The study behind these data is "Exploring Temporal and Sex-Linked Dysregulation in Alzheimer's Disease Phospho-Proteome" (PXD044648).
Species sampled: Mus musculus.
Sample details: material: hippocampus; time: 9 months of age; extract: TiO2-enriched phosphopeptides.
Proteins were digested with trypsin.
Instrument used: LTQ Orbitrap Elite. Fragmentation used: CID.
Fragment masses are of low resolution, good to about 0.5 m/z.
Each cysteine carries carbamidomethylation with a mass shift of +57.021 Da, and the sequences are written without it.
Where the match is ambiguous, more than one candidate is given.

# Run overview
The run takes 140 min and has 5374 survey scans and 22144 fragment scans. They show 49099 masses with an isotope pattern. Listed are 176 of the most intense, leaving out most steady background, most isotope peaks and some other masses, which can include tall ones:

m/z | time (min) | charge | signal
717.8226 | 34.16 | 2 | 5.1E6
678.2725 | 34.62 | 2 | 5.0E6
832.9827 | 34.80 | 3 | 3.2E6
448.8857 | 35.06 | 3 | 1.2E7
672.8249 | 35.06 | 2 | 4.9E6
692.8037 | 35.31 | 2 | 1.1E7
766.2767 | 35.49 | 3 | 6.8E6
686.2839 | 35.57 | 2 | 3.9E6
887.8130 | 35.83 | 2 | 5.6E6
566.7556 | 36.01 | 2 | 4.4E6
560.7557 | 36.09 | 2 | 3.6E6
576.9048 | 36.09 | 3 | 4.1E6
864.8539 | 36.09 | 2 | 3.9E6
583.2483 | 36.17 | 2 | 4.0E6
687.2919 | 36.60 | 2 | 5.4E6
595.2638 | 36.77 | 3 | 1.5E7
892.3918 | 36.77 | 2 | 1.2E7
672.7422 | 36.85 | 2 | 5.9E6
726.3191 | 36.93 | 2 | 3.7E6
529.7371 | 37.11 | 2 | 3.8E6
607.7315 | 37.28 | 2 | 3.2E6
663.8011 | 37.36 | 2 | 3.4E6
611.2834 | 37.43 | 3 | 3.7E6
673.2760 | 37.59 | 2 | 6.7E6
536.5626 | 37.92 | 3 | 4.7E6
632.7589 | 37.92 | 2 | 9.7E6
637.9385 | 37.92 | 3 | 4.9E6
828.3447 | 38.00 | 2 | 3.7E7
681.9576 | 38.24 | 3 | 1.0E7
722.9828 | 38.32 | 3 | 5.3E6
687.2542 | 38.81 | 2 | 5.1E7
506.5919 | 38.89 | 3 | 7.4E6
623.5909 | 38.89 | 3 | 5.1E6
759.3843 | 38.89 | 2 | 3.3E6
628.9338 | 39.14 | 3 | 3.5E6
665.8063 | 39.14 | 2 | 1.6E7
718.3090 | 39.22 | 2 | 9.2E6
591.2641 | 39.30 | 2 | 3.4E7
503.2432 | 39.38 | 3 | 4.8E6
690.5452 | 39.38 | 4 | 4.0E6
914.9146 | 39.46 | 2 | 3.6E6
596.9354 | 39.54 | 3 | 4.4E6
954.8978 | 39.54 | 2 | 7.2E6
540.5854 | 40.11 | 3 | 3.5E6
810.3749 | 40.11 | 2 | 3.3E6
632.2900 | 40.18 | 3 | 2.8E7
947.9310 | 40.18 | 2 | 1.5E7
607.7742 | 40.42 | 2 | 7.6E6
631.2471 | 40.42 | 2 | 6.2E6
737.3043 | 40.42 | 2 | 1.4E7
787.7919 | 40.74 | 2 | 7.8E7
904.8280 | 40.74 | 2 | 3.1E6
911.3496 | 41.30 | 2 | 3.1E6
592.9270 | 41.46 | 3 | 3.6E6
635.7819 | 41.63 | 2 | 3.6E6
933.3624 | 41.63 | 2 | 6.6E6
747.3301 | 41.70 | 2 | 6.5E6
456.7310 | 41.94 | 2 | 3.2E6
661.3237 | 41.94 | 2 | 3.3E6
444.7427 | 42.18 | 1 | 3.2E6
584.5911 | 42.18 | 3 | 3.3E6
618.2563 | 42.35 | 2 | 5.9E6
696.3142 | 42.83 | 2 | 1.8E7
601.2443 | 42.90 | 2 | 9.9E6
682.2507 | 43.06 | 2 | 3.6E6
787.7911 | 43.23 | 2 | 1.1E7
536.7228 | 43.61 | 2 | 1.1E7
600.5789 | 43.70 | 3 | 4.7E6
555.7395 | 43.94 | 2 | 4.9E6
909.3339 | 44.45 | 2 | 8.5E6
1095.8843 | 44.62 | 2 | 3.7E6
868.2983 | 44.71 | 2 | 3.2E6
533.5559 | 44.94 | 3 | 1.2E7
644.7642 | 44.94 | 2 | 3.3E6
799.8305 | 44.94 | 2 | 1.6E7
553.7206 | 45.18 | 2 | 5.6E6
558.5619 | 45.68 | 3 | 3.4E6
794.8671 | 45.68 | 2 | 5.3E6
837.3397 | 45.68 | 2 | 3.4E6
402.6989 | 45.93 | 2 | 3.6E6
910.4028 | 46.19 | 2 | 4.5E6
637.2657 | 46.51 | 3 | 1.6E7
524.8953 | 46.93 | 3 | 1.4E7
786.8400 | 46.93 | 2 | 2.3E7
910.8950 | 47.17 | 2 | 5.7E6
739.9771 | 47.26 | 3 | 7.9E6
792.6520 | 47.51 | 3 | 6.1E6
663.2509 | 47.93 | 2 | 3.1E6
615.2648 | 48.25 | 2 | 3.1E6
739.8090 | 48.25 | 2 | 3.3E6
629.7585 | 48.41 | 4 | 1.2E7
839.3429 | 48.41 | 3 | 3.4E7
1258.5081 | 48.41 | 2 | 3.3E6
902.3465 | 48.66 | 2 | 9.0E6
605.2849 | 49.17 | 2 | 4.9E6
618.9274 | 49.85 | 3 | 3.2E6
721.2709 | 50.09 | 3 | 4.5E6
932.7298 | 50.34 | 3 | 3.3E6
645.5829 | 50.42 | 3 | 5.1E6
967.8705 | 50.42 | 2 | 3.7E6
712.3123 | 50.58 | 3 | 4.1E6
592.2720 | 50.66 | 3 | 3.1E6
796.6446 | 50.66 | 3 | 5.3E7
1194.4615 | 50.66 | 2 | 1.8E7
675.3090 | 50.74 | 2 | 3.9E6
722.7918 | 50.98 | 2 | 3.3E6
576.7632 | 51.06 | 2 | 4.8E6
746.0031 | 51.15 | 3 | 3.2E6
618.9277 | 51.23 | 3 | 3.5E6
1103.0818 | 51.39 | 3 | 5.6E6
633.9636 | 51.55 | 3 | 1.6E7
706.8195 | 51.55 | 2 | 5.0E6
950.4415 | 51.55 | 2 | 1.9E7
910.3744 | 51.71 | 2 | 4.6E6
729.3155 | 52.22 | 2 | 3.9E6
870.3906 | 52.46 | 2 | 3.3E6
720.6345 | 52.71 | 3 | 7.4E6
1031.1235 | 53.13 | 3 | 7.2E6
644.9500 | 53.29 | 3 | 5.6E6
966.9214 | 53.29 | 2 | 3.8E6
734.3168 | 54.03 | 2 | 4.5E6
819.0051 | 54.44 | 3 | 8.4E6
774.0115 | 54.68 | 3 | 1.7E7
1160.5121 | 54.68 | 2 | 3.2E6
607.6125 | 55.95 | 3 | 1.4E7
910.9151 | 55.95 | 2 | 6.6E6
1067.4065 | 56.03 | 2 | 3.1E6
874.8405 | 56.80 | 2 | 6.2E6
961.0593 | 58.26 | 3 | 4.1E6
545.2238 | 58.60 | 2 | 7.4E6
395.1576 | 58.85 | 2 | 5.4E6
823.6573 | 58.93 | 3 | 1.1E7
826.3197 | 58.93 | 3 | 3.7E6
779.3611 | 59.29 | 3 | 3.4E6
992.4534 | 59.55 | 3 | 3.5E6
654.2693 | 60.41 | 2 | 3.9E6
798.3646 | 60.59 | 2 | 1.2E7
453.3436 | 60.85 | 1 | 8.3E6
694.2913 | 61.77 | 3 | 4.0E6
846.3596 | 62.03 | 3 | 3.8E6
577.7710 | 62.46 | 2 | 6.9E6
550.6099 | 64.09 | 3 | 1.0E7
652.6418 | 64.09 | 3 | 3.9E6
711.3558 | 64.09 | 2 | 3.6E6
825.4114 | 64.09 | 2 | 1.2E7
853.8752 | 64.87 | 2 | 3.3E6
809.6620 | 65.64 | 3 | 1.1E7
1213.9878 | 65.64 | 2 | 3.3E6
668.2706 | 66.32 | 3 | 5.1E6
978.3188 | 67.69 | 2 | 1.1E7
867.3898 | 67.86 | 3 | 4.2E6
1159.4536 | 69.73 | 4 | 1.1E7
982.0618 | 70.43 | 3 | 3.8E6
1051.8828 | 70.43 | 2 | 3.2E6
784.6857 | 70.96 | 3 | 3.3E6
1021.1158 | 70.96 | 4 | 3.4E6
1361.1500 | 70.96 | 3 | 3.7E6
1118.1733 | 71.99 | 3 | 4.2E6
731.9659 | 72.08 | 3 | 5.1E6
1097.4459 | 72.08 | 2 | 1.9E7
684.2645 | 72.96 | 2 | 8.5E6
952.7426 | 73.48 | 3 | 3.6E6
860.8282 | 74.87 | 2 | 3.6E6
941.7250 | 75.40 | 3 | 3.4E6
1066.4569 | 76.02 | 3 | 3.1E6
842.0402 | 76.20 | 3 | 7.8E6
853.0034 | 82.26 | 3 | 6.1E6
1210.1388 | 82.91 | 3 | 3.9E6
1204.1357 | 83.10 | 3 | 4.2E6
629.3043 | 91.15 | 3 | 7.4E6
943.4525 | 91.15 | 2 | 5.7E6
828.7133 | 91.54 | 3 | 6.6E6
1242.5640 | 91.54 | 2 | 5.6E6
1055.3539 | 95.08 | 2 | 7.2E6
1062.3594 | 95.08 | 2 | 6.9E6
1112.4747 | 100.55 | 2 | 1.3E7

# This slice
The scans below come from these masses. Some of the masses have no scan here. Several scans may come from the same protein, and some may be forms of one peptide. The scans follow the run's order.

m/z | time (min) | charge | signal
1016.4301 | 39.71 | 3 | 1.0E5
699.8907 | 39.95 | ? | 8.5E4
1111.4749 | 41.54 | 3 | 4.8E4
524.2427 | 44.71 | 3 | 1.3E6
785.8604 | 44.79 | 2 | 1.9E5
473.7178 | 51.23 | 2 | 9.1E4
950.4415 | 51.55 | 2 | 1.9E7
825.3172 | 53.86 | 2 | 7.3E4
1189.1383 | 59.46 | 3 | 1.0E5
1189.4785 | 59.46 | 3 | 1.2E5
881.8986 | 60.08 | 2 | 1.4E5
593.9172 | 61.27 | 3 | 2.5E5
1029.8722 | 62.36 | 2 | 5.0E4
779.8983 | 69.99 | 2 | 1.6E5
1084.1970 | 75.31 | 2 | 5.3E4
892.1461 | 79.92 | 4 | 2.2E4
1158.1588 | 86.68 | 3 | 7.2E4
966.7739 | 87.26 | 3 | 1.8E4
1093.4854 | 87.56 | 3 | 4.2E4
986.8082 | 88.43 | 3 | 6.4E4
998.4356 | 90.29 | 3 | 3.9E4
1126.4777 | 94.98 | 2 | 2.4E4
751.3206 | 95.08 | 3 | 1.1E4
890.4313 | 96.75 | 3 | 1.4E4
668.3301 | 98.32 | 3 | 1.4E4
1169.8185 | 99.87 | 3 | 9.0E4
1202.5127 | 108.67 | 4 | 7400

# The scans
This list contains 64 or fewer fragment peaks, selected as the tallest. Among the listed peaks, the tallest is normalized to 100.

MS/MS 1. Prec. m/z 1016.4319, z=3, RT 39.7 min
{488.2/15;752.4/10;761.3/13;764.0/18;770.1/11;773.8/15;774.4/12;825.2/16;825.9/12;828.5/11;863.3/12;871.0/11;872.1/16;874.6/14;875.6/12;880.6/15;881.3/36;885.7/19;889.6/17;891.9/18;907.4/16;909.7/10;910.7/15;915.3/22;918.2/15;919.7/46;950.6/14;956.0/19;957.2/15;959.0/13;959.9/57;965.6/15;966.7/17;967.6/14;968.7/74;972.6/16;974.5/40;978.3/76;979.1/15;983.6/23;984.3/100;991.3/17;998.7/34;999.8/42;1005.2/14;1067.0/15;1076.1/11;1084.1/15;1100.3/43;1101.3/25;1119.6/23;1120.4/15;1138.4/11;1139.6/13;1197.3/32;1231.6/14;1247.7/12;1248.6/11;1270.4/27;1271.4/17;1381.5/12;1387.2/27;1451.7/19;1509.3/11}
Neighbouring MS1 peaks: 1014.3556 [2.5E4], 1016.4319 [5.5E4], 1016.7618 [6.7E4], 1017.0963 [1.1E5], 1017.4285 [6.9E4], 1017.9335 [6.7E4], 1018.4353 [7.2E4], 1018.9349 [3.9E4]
Sequences that fit:
1. EHQASQEAQQQQQQQGLSDQDS[Phospho]PDEK (90%)
Source protein: Transmembrane and coiled-coil domains protein 2 (Tmcc2, Q80W04)
Peak assignments:
* 1100.3 = y9+
* 974.5 = b17++
* 881.3 = b8+
* 1197.3 = b21++
* 1270.4 = y11+
* 1101.3 = y9+ isotope
* 1119.6 = y19++ or b10-H2O+
* 915.3 = y8-H3PO4+
* 956.0 = y16++
* 891.9 = y15++
* 764.0 = y13++
* 991.3 = b9-H2O+
* 1271.4 = y11+ isotope
* 889.6 = b15++
* 825.2 = b14++
* 918.2 = b16++
* 1084.1 = y18++
* 488.2 = y4+
* 965.6 = b17-H2O++
* 1231.6 = b22-H3PO4++
* 1139.6 = b20++
* 761.3 = b13++
* 1381.5 = y12-NH3+
* 863.3 = b8-H2O+
* 770.1 = y6+

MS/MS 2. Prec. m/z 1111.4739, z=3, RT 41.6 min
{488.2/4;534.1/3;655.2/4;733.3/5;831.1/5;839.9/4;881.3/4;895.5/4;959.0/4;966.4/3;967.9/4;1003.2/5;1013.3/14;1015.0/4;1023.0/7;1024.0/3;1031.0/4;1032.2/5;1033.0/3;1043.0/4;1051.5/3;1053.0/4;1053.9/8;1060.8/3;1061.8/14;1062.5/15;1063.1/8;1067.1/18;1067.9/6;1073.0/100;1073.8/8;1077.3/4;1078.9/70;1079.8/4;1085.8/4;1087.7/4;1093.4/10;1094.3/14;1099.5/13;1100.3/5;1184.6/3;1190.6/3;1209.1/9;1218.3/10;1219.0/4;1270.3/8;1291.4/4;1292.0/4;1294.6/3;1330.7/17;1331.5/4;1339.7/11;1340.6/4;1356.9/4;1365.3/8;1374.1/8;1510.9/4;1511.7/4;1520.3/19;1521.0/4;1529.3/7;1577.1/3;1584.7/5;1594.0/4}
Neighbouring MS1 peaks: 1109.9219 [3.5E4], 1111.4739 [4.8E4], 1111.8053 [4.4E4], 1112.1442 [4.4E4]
Against scan 1, this peptide measures about 285.13 Da heavier. Recurring here: that scan's y4+ and y11+. Moved by the same mass, divided by the ion's charge: that scan's b15++ to 1032.2 (b17++ here), b16++ to 1060.8 (b18++ here), b21++ to 1339.7 (b23++ here).
Sequences that fit:
1. EREHQASQEAQQQQQQQGLSDQDS[Phospho]PDEK (98%)
Source protein: Transmembrane and coiled-coil domains protein 2 (Tmcc2, Q80W04)
Peak assignments:
* 1078.9 = p-H3PO4+++
* 1520.3 = b26-H2O++
* 1330.7 = b23-H2O++
* 1013.3 = y8+
* 1339.7 = b23++
* 1218.3 = b21++
* 1209.1 = b21-H2O++
* 1270.3 = y11+
* 1063.1 = b27+++ or y27-NH3+++
* 1374.1 = b24-H3PO4++
* 1529.3 = b26++
* 733.3 = b6-H2O+
* 1032.2 = b17++
* 881.3 = y7-NH3+
* 655.2 = y5+
* 488.2 = y4+
* 839.9 = b14++
* 1060.8 = b18++
* 1294.6 = b11+
* 966.4 = b8+

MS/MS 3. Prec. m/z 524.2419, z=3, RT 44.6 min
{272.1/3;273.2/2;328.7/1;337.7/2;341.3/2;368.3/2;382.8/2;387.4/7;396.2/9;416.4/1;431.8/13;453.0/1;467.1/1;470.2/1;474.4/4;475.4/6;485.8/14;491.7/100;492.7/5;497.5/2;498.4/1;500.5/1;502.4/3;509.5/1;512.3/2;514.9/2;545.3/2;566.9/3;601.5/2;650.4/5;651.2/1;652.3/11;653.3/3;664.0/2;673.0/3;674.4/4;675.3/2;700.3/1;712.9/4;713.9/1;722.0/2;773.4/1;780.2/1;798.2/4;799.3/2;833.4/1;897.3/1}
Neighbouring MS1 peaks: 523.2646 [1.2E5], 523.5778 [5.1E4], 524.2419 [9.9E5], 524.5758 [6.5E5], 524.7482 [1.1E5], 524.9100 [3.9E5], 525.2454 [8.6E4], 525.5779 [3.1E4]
Sequences that fit:
1. RDS[Phospho]ETEVEELRK (99%)
Source protein: Oxidation resistance protein 1 (Oxr1, Q4KMM3)
Peak assignments:
* 491.7 = p-H3PO4+++
* 652.3 = b5-NH3+
* 387.4 = y6++
* 650.4 = y10++
* 674.4 = y5+
* 798.2 = b6+
* 712.9 = b11++
* 653.3 = b5-NH3+ isotope
* 502.4 = y8++
* 566.9 = y9++
* 272.1 = b2+
* 545.3 = y4+
* 601.5 = y10-H3PO4++
* 675.3 = y5+ isotope
* 700.3 = b6-H3PO4+

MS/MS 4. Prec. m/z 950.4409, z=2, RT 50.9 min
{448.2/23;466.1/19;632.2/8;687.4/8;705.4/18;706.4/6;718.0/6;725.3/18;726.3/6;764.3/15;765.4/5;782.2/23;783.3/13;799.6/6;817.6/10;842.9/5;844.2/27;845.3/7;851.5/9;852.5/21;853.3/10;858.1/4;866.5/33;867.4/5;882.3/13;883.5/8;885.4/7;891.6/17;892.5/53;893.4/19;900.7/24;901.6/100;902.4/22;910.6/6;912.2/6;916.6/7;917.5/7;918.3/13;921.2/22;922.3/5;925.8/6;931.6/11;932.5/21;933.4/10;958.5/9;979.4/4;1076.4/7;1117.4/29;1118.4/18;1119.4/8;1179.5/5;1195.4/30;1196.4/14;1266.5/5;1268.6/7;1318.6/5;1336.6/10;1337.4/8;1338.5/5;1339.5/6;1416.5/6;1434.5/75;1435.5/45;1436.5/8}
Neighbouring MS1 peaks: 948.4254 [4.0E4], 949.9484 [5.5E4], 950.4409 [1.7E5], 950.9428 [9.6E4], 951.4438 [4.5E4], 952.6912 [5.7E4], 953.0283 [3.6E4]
Sequences that fit:
1. PAPTVPAAPS[Phospho]SPDATSEPK (55%)
2. PAPTVPAAPSS[Phospho]PDATSEPK (45%)
Same sequence; the site is what is uncertain.
Source protein: Cell cycle exit and neuronal differentiation protein 1 (Cend1, Q9JKC6)
Peak assignments under the best match:
* 901.6 = p-H3PO4++
* 1434.5 = y14+
* 1435.5 = y14+ isotope
* 866.5 = y17++
* 1195.4 = y11+
* 844.2 = y8+
* 448.2 = b5-H2O+
* 466.1 = b5+
* 705.4 = b8+
* 1196.4 = y11+ isotope
* 1336.6 = y14-H3PO4+
* 958.5 = b11-H3PO4+
* 632.2 = y6+
* 687.4 = b8-H2O+
* 1268.6 = b13+
* 845.3 = y8+ isotope
* 1416.5 = y14-H2O+
* 706.4 = b8+ isotope
* 1339.5 = b14+
* 1266.5 = y12+

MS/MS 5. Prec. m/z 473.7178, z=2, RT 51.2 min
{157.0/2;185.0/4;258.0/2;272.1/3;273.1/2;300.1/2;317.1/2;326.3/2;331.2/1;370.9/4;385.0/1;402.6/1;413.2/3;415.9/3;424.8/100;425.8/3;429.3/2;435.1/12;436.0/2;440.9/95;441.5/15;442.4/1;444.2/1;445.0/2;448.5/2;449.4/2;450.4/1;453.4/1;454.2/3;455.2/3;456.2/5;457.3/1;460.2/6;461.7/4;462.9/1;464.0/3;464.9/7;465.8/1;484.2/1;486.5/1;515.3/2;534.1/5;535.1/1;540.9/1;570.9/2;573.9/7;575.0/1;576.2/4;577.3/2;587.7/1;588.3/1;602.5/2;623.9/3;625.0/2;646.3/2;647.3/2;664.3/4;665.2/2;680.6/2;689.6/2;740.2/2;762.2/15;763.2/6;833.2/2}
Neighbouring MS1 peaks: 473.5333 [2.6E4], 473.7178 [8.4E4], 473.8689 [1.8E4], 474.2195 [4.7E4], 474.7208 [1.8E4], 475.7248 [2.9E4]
Sequences that fit:
1. LADLYGS[Phospho]K (99%)
Source protein: Cadherin-11 (Cdh11, P55288)
Peak assignments:
* 424.8 = p-H3PO4++
* 762.2 = y6+
* 763.2 = y6+ isotope
* 534.1 = y4+
* 370.9 = y3+
* 185.0 = b2+
* 664.3 = y6-H3PO4+
* 576.2 = b5+
* 413.2 = b4+
* 272.1 = a3+
* 577.3 = b5+ isotope
* 665.2 = y6-H3PO4+ isotope
* 535.1 = y4+ isotope

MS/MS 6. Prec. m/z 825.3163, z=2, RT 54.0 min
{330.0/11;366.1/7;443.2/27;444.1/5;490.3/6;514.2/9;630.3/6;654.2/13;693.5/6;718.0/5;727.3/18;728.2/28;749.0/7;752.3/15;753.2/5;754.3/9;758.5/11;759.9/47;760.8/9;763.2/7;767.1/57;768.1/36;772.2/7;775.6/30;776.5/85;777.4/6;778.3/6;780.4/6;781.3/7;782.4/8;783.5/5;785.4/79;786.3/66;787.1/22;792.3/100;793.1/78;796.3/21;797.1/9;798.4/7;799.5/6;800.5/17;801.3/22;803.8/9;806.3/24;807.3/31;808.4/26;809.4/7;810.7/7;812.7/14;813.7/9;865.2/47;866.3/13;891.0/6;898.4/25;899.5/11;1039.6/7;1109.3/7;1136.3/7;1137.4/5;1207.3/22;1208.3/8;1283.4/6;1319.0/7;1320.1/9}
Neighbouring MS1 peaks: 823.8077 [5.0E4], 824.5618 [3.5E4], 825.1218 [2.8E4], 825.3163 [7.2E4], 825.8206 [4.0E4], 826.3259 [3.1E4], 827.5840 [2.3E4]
Sequences that fit:
1. S[Phospho]CKS[Phospho]ELPSSAPGGGGV (85%)
Source protein: FXYD domain-containing ion transport regulator 7 (Fxyd7, P59648)
Peak assignments:
* 776.5 = p-H3PO4++
* 785.4 = y10+
* 767.1 = b6-H3PO4+ or b15++
* 865.2 = b6+
* 443.2 = y6+
* 898.4 = y11+
* 1207.3 = b10+
* 752.3 = b5+
* 866.3 = b6+ isotope
* 654.2 = b5-H3PO4+
* 899.5 = y11+ isotope
* 514.2 = y7+
* 1208.3 = b10+ isotope
* 1136.3 = b9+
* 1109.3 = b10-H3PO4+
* 753.2 = b5+ isotope
* 444.1 = y6+ isotope
* 1137.4 = b9+ isotope

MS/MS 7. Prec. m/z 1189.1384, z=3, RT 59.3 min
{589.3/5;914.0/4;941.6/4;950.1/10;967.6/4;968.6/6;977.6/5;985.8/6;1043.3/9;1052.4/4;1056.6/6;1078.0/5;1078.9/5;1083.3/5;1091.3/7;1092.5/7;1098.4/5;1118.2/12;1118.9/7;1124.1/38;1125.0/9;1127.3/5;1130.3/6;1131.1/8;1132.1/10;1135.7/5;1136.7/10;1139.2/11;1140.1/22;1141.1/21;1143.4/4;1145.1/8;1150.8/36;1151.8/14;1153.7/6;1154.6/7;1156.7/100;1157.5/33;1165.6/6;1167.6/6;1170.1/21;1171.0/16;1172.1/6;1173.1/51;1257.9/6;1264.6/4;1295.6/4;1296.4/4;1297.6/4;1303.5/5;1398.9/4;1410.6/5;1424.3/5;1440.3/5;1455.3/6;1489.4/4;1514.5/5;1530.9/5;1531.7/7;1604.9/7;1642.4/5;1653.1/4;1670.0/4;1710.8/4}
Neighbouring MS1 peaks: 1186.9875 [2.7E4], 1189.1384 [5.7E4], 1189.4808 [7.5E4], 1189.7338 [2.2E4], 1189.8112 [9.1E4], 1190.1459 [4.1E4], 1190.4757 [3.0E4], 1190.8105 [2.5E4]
Sequences that fit:
1. GQDNQDSSHQESSLQQEAGEDS[Phospho]VS[Phospho]SGETVELK (30%)
2. GQDNQDSSHQESSLQQEAGEDSVS[Phospho]S[Phospho]GETVELK (30%)
3. GQDNQDSSHQESSLQQEAGEDS[Phospho]VSS[Phospho]GETVELK (15%)
Same sequence; the site is what is uncertain.
Source protein: Oxidation resistance protein 1 (Oxr1, Q4KMM3), if the peptide is right
Peak assignments under the best match:
* 1156.7 = p-H3PO4+++
* 1118.2 = y20-H2O++
* 950.1 = b17++
* 1604.9 = b30-H3PO4++
* 1440.3 = b27-H3PO4++
* 589.3 = y5+
* 1410.6 = y12+
* 1303.5 = b24-H3PO4++
* 1078.0 = y20-H3PO4++
* 914.0 = y17-H3PO4++

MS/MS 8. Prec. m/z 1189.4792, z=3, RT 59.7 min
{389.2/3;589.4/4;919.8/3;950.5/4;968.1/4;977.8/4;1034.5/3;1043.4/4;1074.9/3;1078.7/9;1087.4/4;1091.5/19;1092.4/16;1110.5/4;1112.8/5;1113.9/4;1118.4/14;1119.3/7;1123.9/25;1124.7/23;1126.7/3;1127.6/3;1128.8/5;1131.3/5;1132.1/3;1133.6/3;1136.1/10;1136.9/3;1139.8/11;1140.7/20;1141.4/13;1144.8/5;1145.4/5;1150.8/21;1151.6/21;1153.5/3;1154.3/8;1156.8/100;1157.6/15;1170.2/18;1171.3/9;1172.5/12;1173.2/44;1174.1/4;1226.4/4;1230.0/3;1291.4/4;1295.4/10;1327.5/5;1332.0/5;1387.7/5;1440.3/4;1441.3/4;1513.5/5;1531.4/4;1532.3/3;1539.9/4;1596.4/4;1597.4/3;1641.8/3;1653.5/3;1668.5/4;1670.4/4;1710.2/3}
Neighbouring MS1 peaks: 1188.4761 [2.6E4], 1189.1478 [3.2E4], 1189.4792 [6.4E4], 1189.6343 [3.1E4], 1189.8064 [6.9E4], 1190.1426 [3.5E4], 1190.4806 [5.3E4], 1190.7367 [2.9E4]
Sequences that fit:
1. GQDNQDSSHQESSLQQEAGEDSVS[Phospho]S[Phospho]GETVELK at M+1 (50%)
2. GQDNQDSSHQESSLQQEAGEDS[Phospho]VSS[Phospho]GETVELK at M+1 (15%)
3. GQDNQDSSHQESSLQQEAGEDS[Phospho]VS[Phospho]SGETVELK at M+1 (10%)
Same sequence; the site is what is uncertain.
Source protein: Oxidation resistance protein 1 (Oxr1, Q4KMM3), if the peptide is right
Peak assignments under the best match:
* 1156.8 = p-H3PO4+++
* 1091.5 = y9-H2O+
* 1092.4 = y9-H2O+ isotope
* 1118.4 = y20-H2O++ or y20-NH3++
* 1295.4 = y11+ or b12-H2O+
* 1136.1 = b21++
* 1078.7 = b20++
* 1513.5 = b14+
* 977.8 = y18-H3PO4++
* 589.4 = y5+
* 1226.4 = b11+
* 1440.3 = b27-H3PO4++
* 1110.5 = y10-H3PO4+
* 1034.5 = y19-H3PO4++
* 1653.5 = b30++
* 1710.2 = b31++
* 389.2 = y3+

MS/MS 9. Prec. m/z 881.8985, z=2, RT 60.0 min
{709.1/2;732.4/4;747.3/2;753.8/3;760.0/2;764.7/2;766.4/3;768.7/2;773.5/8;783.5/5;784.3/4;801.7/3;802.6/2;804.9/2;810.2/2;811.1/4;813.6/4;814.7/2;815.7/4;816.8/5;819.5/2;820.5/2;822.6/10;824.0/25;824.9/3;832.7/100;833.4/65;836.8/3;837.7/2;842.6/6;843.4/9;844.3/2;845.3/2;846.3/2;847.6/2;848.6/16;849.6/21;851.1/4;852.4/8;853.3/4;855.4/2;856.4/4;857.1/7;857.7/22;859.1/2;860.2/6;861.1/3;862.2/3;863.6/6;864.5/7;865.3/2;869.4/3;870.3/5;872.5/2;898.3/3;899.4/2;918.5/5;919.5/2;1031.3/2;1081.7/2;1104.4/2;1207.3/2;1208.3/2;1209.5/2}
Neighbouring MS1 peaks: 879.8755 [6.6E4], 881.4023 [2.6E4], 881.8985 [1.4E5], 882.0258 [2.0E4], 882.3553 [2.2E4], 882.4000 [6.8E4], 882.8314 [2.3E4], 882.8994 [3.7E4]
Sequences that fit:
1. RLGELYSVGES[Phospho]DKET (98%)
Source protein: Cadherin-8 (Cdh8, P97291)
Peak assignments:
* 832.7 = p-H3PO4++
* 822.6 = b14++
* 918.5 = b8+
* 732.4 = b6+
* 846.3 = y8-H3PO4+
* 845.3 = y7+
* 1031.3 = y9+
* 919.5 = b8+ isotope
* 819.5 = b7+
* 747.3 = y7-H3PO4+

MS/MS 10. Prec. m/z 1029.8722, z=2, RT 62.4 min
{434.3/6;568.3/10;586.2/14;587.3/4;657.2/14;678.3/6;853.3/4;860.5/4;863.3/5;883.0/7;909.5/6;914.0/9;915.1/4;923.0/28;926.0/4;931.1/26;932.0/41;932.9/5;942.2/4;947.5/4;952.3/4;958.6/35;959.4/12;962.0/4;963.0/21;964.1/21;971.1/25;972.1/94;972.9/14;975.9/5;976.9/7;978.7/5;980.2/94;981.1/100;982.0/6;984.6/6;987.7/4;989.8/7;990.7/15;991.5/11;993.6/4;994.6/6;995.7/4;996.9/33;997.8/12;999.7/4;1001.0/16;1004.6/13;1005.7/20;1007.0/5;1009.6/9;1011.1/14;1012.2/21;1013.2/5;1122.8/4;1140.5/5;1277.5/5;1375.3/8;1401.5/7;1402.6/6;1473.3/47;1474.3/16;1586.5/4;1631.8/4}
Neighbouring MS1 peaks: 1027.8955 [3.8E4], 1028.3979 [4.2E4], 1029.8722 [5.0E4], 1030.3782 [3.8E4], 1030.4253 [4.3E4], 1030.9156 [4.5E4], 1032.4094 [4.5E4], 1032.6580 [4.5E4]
Sequences that fit:
1. WGQTLPT[Phospho]TSS[Phospho]T[Phospho]DEGNPK (10%)
2. WGQTLPTT[Phospho]SS[Phospho]T[Phospho]DEGNPK (10%)
3. WGQTLPT[Phospho]TS[Phospho]S[Phospho]TDEGNPK (5%)
Same sequence; the site is what is uncertain.
Source protein: Spectrin beta chain (Sptbn4, Q8VIE5), if the peptide is right
Peak assignments under the best match:
* 981.1 = p-H3PO4++
* 1473.3 = y12+
* 1474.3 = y12+ isotope
* 586.2 = b5+
* 568.3 = b5-H2O+
* 1375.3 = y12-H3PO4+
* 909.5 = y8-H3PO4+
* 587.3 = b5+ isotope
* 947.5 = b8-H2O+
* 1586.5 = y13+

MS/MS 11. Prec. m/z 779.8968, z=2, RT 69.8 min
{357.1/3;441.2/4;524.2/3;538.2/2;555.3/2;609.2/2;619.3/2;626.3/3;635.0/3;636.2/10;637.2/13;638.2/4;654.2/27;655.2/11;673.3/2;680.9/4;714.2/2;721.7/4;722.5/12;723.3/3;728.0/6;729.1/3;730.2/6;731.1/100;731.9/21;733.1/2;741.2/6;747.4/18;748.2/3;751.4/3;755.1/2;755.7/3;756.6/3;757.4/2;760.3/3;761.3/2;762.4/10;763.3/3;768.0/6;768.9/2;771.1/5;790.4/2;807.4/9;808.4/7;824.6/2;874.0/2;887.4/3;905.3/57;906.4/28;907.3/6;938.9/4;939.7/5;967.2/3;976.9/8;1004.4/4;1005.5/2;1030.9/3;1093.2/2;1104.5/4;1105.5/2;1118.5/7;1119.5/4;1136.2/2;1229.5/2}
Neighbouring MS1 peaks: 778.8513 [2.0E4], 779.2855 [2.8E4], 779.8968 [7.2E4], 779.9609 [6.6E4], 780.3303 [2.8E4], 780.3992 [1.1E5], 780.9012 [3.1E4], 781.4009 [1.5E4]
Sequences that fit:
1. TPLENVPGNLS[Phospho]PIK (99%)
Source protein: Neurobeachin (Nbea, Q9EPN1)
Peak assignments:
* 731.1 = p-H3PO4++
* 905.3 = y8+
* 654.2 = b6+
* 637.2 = y5+ or b6-NH3+
* 655.2 = b6+ isotope
* 636.2 = b6-H2O+
* 807.4 = y8-H3PO4+
* 1118.5 = y10+
* 1004.4 = y9+
* 1119.5 = y10+ isotope
* 1104.5 = b11-H3PO4+
* 441.2 = b4+
* 357.1 = y3+
* 626.3 = a6+
* 524.2 = y4+
* 887.4 = y8-H2O+
* 619.3 = y5-H2O+
* 538.2 = b5-NH3+
* 555.3 = b5+
* 1005.5 = y9+ isotope
* 1229.5 = y11-H2O+
* 1105.5 = b11-H3PO4+ isotope

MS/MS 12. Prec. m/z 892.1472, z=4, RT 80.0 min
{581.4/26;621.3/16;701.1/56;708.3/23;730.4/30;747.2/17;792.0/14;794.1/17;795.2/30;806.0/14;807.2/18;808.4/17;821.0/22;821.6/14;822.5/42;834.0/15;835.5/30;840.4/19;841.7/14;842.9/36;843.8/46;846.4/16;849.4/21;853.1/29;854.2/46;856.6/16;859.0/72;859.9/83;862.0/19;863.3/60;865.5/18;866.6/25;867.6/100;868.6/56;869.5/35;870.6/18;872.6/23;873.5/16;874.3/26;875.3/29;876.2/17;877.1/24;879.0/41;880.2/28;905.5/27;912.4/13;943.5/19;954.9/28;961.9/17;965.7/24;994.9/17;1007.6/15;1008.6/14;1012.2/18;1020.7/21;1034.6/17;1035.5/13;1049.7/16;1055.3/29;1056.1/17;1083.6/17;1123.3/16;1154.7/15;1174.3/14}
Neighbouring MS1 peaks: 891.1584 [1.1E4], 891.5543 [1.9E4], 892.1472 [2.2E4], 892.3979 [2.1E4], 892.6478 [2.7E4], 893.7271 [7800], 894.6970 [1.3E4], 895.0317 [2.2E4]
Sequences that fit:
1. AGNLYDIS[Phospho]EDNS[Phospho]LQELDQPAAPVAVSSNASTTK (80%)
2. AGNLY[Phospho]DIS[Phospho]EDNSLQELDQPAAPVAVSSNASTTK (5%)
Same sequence; the site is what is uncertain.
Source protein: Glutamate receptor ionotropic, NMDA 2B (Grin2b, Q01097)
Peak assignments under the best match:
* 867.6 = p-H3PO4++++
* 701.1 = y15++
* 822.5 = y17++
* 879.0 = y18++
* 795.2 = y8+
* 730.4 = b7-NH3+
* 708.3 = y7+
* 943.5 = y19++
* 961.9 = b16++
* 747.2 = b7+
* 1034.6 = b18-H3PO4++
* 621.3 = y6+
* 1007.6 = y20++

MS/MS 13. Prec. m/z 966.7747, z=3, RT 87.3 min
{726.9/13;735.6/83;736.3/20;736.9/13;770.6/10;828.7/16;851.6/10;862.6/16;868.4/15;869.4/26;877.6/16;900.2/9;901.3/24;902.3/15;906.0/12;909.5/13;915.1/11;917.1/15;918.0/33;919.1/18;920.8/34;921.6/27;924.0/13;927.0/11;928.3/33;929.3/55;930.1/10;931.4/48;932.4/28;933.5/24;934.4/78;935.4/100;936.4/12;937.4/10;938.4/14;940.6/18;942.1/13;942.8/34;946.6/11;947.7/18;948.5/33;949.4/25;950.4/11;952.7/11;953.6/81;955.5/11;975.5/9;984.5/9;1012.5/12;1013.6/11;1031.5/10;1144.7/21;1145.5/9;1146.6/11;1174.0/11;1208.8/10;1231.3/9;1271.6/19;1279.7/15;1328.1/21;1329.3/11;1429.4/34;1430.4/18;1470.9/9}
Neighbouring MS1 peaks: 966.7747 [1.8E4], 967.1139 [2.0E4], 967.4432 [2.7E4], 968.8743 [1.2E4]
Sequences that fit:
1. S[Phospho]PRPSSVDS[Phospho]QDLPEVNVGDTVAMLPK (30%)
2. S[Phospho]PRPSS[Phospho]VDSQDLPEVNVGDTVAMLPK (20%)
3. S[Phospho]PRPS[Phospho]SVDSQDLPEVNVGDTVAMLPK (15%)
4. SPRPSS[Phospho]VDS[Phospho]QDLPEVNVGDTVAMLPK (10%)
Same sequence; the site is what is uncertain.
Source protein: Protein FAM131A (Fam131a, Q8BWU3), if the peptide is right
Peak assignments under the best match:
* 935.4 = b17-H3PO4++ or b16++
* 735.6 = y14++
* 934.4 = p-H3PO4+++
* 931.4 = y9+
* 1429.4 = b12+
* 932.4 = y9+ isotope
* 1144.7 = y11+
* 1271.6 = b23++
* 1430.4 = b12+ isotope
* 828.7 = b14++ or b15-H3PO4++
* 1145.5 = y11+ isotope
* 984.5 = b17++

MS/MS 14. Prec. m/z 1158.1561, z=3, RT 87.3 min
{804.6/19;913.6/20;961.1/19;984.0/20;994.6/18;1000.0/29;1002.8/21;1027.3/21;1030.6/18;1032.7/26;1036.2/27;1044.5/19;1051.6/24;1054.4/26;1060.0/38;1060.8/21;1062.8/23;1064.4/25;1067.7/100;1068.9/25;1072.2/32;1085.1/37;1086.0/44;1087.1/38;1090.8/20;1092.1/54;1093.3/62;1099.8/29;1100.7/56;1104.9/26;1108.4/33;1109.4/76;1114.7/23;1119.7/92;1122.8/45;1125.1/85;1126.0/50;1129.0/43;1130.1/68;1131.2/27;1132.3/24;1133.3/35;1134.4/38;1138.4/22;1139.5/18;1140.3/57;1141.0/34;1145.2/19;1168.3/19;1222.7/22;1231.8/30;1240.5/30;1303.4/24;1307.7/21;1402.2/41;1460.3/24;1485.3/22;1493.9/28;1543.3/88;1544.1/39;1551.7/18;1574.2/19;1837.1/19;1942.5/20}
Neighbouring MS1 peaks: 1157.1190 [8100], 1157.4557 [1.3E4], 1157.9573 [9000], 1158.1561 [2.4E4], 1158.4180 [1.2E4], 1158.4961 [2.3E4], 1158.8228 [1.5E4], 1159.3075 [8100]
Sequences that fit: unassigned

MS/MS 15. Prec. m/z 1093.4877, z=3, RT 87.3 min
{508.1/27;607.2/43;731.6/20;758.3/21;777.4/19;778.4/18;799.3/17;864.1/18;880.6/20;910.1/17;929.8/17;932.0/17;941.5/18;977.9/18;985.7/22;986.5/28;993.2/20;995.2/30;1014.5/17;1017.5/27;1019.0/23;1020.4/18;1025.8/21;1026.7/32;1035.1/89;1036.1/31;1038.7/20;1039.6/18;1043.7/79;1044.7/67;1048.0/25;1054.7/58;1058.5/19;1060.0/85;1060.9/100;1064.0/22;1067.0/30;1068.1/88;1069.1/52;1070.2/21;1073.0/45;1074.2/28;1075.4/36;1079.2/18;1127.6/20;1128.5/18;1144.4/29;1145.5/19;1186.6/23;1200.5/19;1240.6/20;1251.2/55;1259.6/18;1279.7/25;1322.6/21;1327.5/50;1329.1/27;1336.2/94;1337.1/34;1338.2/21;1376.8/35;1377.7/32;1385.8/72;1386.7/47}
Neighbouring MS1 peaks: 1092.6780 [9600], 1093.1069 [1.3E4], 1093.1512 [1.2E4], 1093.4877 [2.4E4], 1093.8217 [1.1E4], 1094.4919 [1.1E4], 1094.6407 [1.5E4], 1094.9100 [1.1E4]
Sequences that fit:
1. QRADQSISEEPGWEEEEEELEGIVPS[Phospho]PK at M+1 (90%)
Source protein: BSD domain-containing protein 1 (Bsdc1, Q80Y55)
Peak assignments:
* 1060.9 = p-H3PO4+++
* 1336.2 = b23++
* 1385.8 = b24++
* 1251.2 = b21++
* 607.2 = y5+
* 1376.8 = b24-H2O++
* 1144.4 = b10+
* 508.1 = y4+
* 1279.7 = b22++
* 1019.0 = y17++
* 1186.6 = b20++
* 777.4 = y7+
* 1145.5 = b10+ isotope
* 1259.6 = y11-H2O+
* 941.5 = y16-H3PO4++
* 799.3 = b7+

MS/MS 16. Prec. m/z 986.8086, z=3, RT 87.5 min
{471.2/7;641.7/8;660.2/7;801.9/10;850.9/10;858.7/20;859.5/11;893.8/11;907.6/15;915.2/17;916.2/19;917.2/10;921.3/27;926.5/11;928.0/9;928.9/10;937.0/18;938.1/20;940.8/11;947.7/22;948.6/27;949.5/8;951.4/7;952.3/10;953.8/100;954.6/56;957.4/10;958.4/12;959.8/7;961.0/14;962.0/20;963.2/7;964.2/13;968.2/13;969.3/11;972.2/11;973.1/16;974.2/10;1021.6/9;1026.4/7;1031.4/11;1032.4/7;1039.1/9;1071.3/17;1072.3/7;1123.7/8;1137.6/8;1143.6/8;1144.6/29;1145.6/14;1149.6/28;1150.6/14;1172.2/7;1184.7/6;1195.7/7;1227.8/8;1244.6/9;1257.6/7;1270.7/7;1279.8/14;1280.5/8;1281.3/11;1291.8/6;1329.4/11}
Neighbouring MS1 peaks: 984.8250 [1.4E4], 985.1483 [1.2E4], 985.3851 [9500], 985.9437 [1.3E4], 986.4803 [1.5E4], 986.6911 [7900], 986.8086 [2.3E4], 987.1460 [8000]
Sequences that fit:
1. DMQQGLKDVGANMRAGIS[Phospho]GFGGGVVEGVK at M+1 (90%)
Source protein: Transmembrane and coiled-coil domains protein 2 (Tmcc2, Q80W04)
Peak assignments:
* 953.8 = p-H3PO4+++
* 948.6 = y10+
* 938.1 = b28+++
* 916.2 = b8+
* 893.8 = b17++
* 972.2 = y20++
* 801.9 = y17-H3PO4++
* 850.9 = y17++
* 917.2 = b8+ isotope
* 928.0 = b18-H3PO4++
* 1021.6 = y21++
* 949.5 = y10+ isotope
* 1143.6 = b11+
* 1257.6 = b12+

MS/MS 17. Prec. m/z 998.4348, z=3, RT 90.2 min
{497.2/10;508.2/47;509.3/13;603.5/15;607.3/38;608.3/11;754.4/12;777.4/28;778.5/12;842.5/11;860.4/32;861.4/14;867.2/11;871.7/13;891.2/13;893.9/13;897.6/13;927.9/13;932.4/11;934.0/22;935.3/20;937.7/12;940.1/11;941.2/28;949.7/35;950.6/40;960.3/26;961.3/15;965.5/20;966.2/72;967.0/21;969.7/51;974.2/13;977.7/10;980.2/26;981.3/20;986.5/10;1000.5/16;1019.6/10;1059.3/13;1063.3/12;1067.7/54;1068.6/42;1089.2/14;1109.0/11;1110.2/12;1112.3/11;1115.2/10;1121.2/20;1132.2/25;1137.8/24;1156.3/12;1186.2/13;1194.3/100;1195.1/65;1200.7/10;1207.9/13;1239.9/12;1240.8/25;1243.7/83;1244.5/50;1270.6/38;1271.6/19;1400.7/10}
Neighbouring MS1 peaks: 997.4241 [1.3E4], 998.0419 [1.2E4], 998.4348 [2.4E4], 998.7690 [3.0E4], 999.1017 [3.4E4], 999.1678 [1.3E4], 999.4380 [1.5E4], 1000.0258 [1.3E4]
Sequences that fit:
1. ADQSISEEPGWEEEEEELEGIVPS[Phospho]PK (90%)
Source protein: BSD domain-containing protein 1 (Bsdc1, Q80Y55)
Peak assignments:
* 1194.3 = b21++
* 1243.7 = b22++
* 966.2 = p-H3PO4+++
* 1067.7 = y18++
* 508.2 = y4+
* 607.3 = y5+
* 860.4 = b8+
* 777.4 = y7+
* 1132.2 = y19++
* 1137.8 = b20++
* 861.4 = b8+ isotope
* 897.6 = y15++
* 778.5 = y7+ isotope
* 1239.9 = y21++
* 608.3 = y5+ isotope
* 1109.0 = b19++
* 497.2 = b5-H2O+
* 1200.7 = b11+
* 1019.6 = y9+

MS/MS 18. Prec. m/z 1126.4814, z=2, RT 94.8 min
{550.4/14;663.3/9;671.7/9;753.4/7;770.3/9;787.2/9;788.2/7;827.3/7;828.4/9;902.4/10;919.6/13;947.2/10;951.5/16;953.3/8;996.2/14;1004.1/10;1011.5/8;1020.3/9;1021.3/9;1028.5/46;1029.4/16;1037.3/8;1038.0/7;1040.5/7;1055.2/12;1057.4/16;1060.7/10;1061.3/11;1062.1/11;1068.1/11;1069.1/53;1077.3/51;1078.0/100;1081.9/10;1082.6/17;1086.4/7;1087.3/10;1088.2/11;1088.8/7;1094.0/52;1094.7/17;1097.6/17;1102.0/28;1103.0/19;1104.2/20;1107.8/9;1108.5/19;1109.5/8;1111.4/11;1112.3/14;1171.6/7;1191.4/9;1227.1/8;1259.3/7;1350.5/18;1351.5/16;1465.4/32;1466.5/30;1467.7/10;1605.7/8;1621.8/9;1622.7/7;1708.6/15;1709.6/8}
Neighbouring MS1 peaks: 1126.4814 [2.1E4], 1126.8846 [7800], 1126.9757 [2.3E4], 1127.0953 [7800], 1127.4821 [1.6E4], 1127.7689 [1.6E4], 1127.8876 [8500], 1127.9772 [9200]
Sequences that fit:
1. NMANLSGVN[Deamidated]GS[Phospho]PQS[Phospho]ALDFIR (85%)
Source protein: Glutamate receptor ionotropic, NMDA 2B (Grin2b, Q01097)
Peak assignments:
* 1069.1 = y19++
* 1077.3 = p-H3PO4++
* 1028.5 = y9-H3PO4+ or b11-H3PO4+
* 1465.4 = y12+
* 1108.5 = y9-H2O+ or b11-H2O+
* 1350.5 = y11+
* 1708.6 = y15+
* 550.4 = y4+
* 919.6 = y17-H3PO4++
* 902.4 = b9+
* 1004.1 = y18++
* 787.2 = b8+
* 770.3 = b8-NH3+
* 1621.8 = y14+
* 663.3 = y5+
* 1709.6 = y15+ isotope
* 1011.5 = y8-H2O+
* 1622.7 = y14+ isotope

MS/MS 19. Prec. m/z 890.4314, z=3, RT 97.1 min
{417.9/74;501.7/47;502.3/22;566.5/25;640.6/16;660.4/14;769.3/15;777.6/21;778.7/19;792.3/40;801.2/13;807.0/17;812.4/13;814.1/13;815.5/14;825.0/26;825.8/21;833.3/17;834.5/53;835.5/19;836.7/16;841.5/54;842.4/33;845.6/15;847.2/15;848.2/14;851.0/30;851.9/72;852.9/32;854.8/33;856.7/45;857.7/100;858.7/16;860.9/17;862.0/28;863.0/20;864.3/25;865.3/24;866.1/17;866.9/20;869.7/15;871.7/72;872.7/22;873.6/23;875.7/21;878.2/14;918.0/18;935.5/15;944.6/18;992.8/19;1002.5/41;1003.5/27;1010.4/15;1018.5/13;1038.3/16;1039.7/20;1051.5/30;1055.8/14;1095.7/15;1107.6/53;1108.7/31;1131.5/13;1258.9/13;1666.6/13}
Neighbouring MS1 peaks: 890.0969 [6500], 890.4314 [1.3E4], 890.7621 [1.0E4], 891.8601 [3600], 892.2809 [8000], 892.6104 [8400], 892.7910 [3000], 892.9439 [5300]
Sequences that fit:
1. S[Phospho]SSLPGTACLEQLLEPAPPPAEPAR at M+1 (30%)
2. SS[Phospho]SLPGTACLEQLLEPAPPPAEPAR at M+1 (30%)
3. SSS[Phospho]LPGTACLEQLLEPAPPPAEPAR at M+1 (20%)
Same sequence; the site is what is uncertain.
Source protein: Multiple C2 and transmembrane domain-containing protein 1 (Mctp1, E9PV86)
Peak assignments under the best match:
* 857.7 = p-H3PO4+++
* 417.9 = y8++
* 834.5 = y8+
* 1107.6 = y21++
* 501.7 = y10++
* 1002.5 = y10+
* 1003.5 = y10+ isotope
* 825.0 = b15-H2O++
* 864.3 = y16++
* 566.5 = y11++
* 873.6 = b16-H2O++
* 835.5 = y8+ isotope
* 944.6 = y17++
* 833.3 = b16-H3PO4++
* 640.6 = y6+
* 935.5 = y17-H2O++
* 769.3 = b14++
* 1666.6 = b15+
* 1131.5 = y11+

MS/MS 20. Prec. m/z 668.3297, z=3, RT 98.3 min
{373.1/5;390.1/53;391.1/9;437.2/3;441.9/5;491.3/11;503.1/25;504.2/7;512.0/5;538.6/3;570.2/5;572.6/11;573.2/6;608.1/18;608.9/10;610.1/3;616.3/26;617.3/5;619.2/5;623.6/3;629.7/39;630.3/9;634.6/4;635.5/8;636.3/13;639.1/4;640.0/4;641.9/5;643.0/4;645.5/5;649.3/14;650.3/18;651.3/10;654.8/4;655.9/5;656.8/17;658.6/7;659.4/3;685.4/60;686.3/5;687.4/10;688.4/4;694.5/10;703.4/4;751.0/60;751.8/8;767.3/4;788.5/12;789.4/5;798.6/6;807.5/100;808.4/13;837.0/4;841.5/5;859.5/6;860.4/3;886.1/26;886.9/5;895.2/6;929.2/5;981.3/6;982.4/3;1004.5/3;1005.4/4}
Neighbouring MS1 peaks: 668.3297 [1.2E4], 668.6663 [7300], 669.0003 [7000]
Sequences that fit:
1. TISAQDT[Phospho]LAYATALLNEK (40%)
2. TIS[Phospho]AQDTLAYATALLNEK (30%)
3. T[Phospho]ISAQDTLAYATALLNEK (25%)
Same sequence; the site is what is uncertain.
Source protein: Ubiquitin carboxyl-terminal hydrolase 24 (Usp24, B1AY13)
Peak assignments under the best match:
* 807.5 = b15++
* 685.4 = b13-H2O++ or y12-H2O++
* 751.0 = b14++
* 390.1 = y3+
* 886.1 = y16-H2O++
* 616.3 = y5+ or b6+
* 608.1 = b11++
* 788.5 = y7+
* 572.6 = b10++
* 491.3 = b9++
* 687.4 = y6+
* 694.5 = y12++ or b13++
* 391.1 = y3+ isotope
* 981.3 = b9+
* 859.5 = y8+
* 789.4 = y7+ isotope
* 688.4 = y6+ isotope
* 982.4 = b9+ isotope
* 860.4 = y8+ isotope

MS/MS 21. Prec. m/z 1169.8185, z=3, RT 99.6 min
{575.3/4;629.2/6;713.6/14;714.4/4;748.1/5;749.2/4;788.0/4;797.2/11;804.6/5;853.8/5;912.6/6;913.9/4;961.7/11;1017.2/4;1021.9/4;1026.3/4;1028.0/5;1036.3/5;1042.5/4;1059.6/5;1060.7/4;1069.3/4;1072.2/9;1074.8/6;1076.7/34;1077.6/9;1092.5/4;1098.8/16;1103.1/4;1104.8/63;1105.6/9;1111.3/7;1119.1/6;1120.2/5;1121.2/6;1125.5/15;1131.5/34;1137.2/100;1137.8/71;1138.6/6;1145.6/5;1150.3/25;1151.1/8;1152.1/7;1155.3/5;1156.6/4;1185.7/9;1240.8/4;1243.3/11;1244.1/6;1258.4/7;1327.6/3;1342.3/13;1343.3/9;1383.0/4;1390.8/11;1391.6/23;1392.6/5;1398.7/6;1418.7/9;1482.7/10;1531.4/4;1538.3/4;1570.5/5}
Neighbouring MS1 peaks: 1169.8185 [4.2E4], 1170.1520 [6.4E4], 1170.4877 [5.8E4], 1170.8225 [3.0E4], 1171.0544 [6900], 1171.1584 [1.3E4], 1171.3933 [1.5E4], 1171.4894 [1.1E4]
Sequences that fit:
1. S[Phospho]TEESLS[Phospho]EDAFTESELS[Phospho]PIREELLSSEPR (45%)
2. STEES[Phospho]LS[Phospho]EDAFTESELS[Phospho]PIREELLSSEPR (25%)
3. ST[Phospho]EESLS[Phospho]EDAFTESELS[Phospho]PIREELLSSEPR (20%)
Same sequence; the site is what is uncertain.
Source protein: Oxidation resistance protein 1 (Oxr1, Q4KMM3)
Peak assignments under the best match:
* 1137.2 = p-H3PO4+++
* 1076.7 = y18++
* 1150.3 = y19++
* 713.6 = y12++
* 1342.3 = y23-H3PO4++
* 1243.3 = y21++
* 797.2 = y13++
* 961.7 = y16++
* 1185.7 = y20++
* 1111.3 = b10-H3PO4+
* 1258.4 = b11-H3PO4+
* 629.2 = b6-H3PO4+
* 1398.7 = y24-H3PO4++
* 748.1 = y13-H3PO4++
* 804.6 = y14-H3PO4++
* 1059.6 = y9+
* 575.3 = y5+
* 1026.3 = y17++
* 1240.8 = b21-H3PO4++

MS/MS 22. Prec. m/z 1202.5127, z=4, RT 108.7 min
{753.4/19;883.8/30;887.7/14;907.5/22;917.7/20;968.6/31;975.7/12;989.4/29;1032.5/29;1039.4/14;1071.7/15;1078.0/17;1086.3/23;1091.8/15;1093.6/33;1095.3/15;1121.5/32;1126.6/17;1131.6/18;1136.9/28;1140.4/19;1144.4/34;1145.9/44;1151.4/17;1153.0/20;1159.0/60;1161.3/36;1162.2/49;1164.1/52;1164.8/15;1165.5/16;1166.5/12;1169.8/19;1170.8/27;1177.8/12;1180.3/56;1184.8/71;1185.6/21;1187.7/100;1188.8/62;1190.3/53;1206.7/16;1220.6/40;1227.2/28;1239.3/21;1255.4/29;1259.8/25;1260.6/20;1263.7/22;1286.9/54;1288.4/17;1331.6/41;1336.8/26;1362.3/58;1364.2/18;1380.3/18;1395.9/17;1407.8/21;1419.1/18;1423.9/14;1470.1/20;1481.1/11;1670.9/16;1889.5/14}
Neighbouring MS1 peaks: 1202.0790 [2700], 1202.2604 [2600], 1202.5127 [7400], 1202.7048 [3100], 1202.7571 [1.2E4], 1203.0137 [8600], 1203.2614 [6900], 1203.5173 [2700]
Sequences that fit: no confident match

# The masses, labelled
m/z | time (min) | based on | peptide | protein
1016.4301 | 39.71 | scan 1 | EHQASQEAQQQQQQQGLSDQDS[Phospho]PDEK | Tmcc2
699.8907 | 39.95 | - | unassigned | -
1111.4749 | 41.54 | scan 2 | EREHQASQEAQQQQQQQGLSDQDS[Phospho]PDEK | Tmcc2
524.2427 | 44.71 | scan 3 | RDS[Phospho]ETEVEELRK | Oxr1
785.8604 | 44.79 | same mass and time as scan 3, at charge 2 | RDS[Phospho]ETEVEELRK | Oxr1
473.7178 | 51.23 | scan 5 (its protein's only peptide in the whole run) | LADLYGS[Phospho]K | Cdh11 (rests on one peptide)
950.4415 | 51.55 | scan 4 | PAPTVPAAPS[Phospho]SPDATSEPK (site uncertain) | Cend1
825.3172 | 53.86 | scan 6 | S[Phospho]CKS[Phospho]ELPSSAPGGGGV | Fxyd7
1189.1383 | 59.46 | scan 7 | GQDNQDSSHQESSLQQEAGEDS[Phospho]VS[Phospho]SGETVELK (only a guess) | Oxr1, if the peptide is right
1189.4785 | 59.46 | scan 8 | GQDNQDSSHQESSLQQEAGEDSVS[Phospho]S[Phospho]GETVELK at M+1 (uncertain) | Oxr1, if the peptide is right
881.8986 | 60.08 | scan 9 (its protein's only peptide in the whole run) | RLGELYSVGES[Phospho]DKET | Cdh8 (rests on one peptide)
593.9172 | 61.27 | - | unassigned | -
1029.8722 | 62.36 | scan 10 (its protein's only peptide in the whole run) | WGQTLPT[Phospho]TSS[Phospho]T[Phospho]DEGNPK (only a guess) | Sptbn4, if the peptide is right (rests on one peptide)
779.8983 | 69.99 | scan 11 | TPLENVPGNLS[Phospho]PIK | Nbea
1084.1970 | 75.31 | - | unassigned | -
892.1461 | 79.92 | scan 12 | AGNLYDIS[Phospho]EDNS[Phospho]LQELDQPAAPVAVSSNASTTK (site uncertain) | Grin2b
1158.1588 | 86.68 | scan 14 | unassigned | -
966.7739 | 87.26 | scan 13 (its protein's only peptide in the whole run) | S[Phospho]PRPSSVDS[Phospho]QDLPEVNVGDTVAMLPK (only a guess) | Fam131a, if the peptide is right (rests on one peptide)
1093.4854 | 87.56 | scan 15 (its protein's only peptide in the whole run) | QRADQSISEEPGWEEEEEELEGIVPS[Phospho]PK at M+1 | Bsdc1 (rests on one peptide)
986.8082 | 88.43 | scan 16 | DMQQGLKDVGANMRAGIS[Phospho]GFGGGVVEGVK at M+1 | Tmcc2
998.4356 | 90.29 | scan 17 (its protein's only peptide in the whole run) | ADQSISEEPGWEEEEEELEGIVPS[Phospho]PK | Bsdc1 (rests on one peptide)
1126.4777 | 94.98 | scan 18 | NMANLSGVN[Deamidated]GS[Phospho]PQS[Phospho]ALDFIR | Grin2b
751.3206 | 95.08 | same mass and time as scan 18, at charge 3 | NMANLSGVN[Deamidated]GS[Phospho]PQS[Phospho]ALDFIR | Grin2b
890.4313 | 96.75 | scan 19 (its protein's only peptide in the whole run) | S[Phospho]SSLPGTACLEQLLEPAPPPAEPAR at M+1 (site uncertain) | Mctp1 (rests on one peptide)
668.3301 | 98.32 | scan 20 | TISAQDT[Phospho]LAYATALLNEK (site uncertain) | Usp24
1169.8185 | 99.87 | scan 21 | S[Phospho]TEESLS[Phospho]EDAFTESELS[Phospho]PIREELLSSEPR (site uncertain) | Oxr1
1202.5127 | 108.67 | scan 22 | unassigned | -

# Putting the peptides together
- Scans 1, 2 and 16: 3 peptides of Transmembrane and coiled-coil domains protein 2 (Tmcc2, Q80W04). These scans cover residues 96-123 and 376-404 of its 706 residues.
- Scans 3 and 21: 2 peptides of Oxidation resistance protein 1 (Oxr1, Q4KMM3). These scans cover residues 330-358 and 486-497 of its 866 residues. Scans 7 and 8 may belong here too.
- Scans 12 and 18: 2 peptides of Glutamate receptor ionotropic, NMDA 2B (Grin2b, Q01097). These scans cover residues 907-926 and 1248-1280 of its 1482 residues.
- Scans 15 and 17: 2 peptides of BSD domain-containing protein 1 (Bsdc1, Q80Y55). These scans cover residues 209-236 of its 427 residues.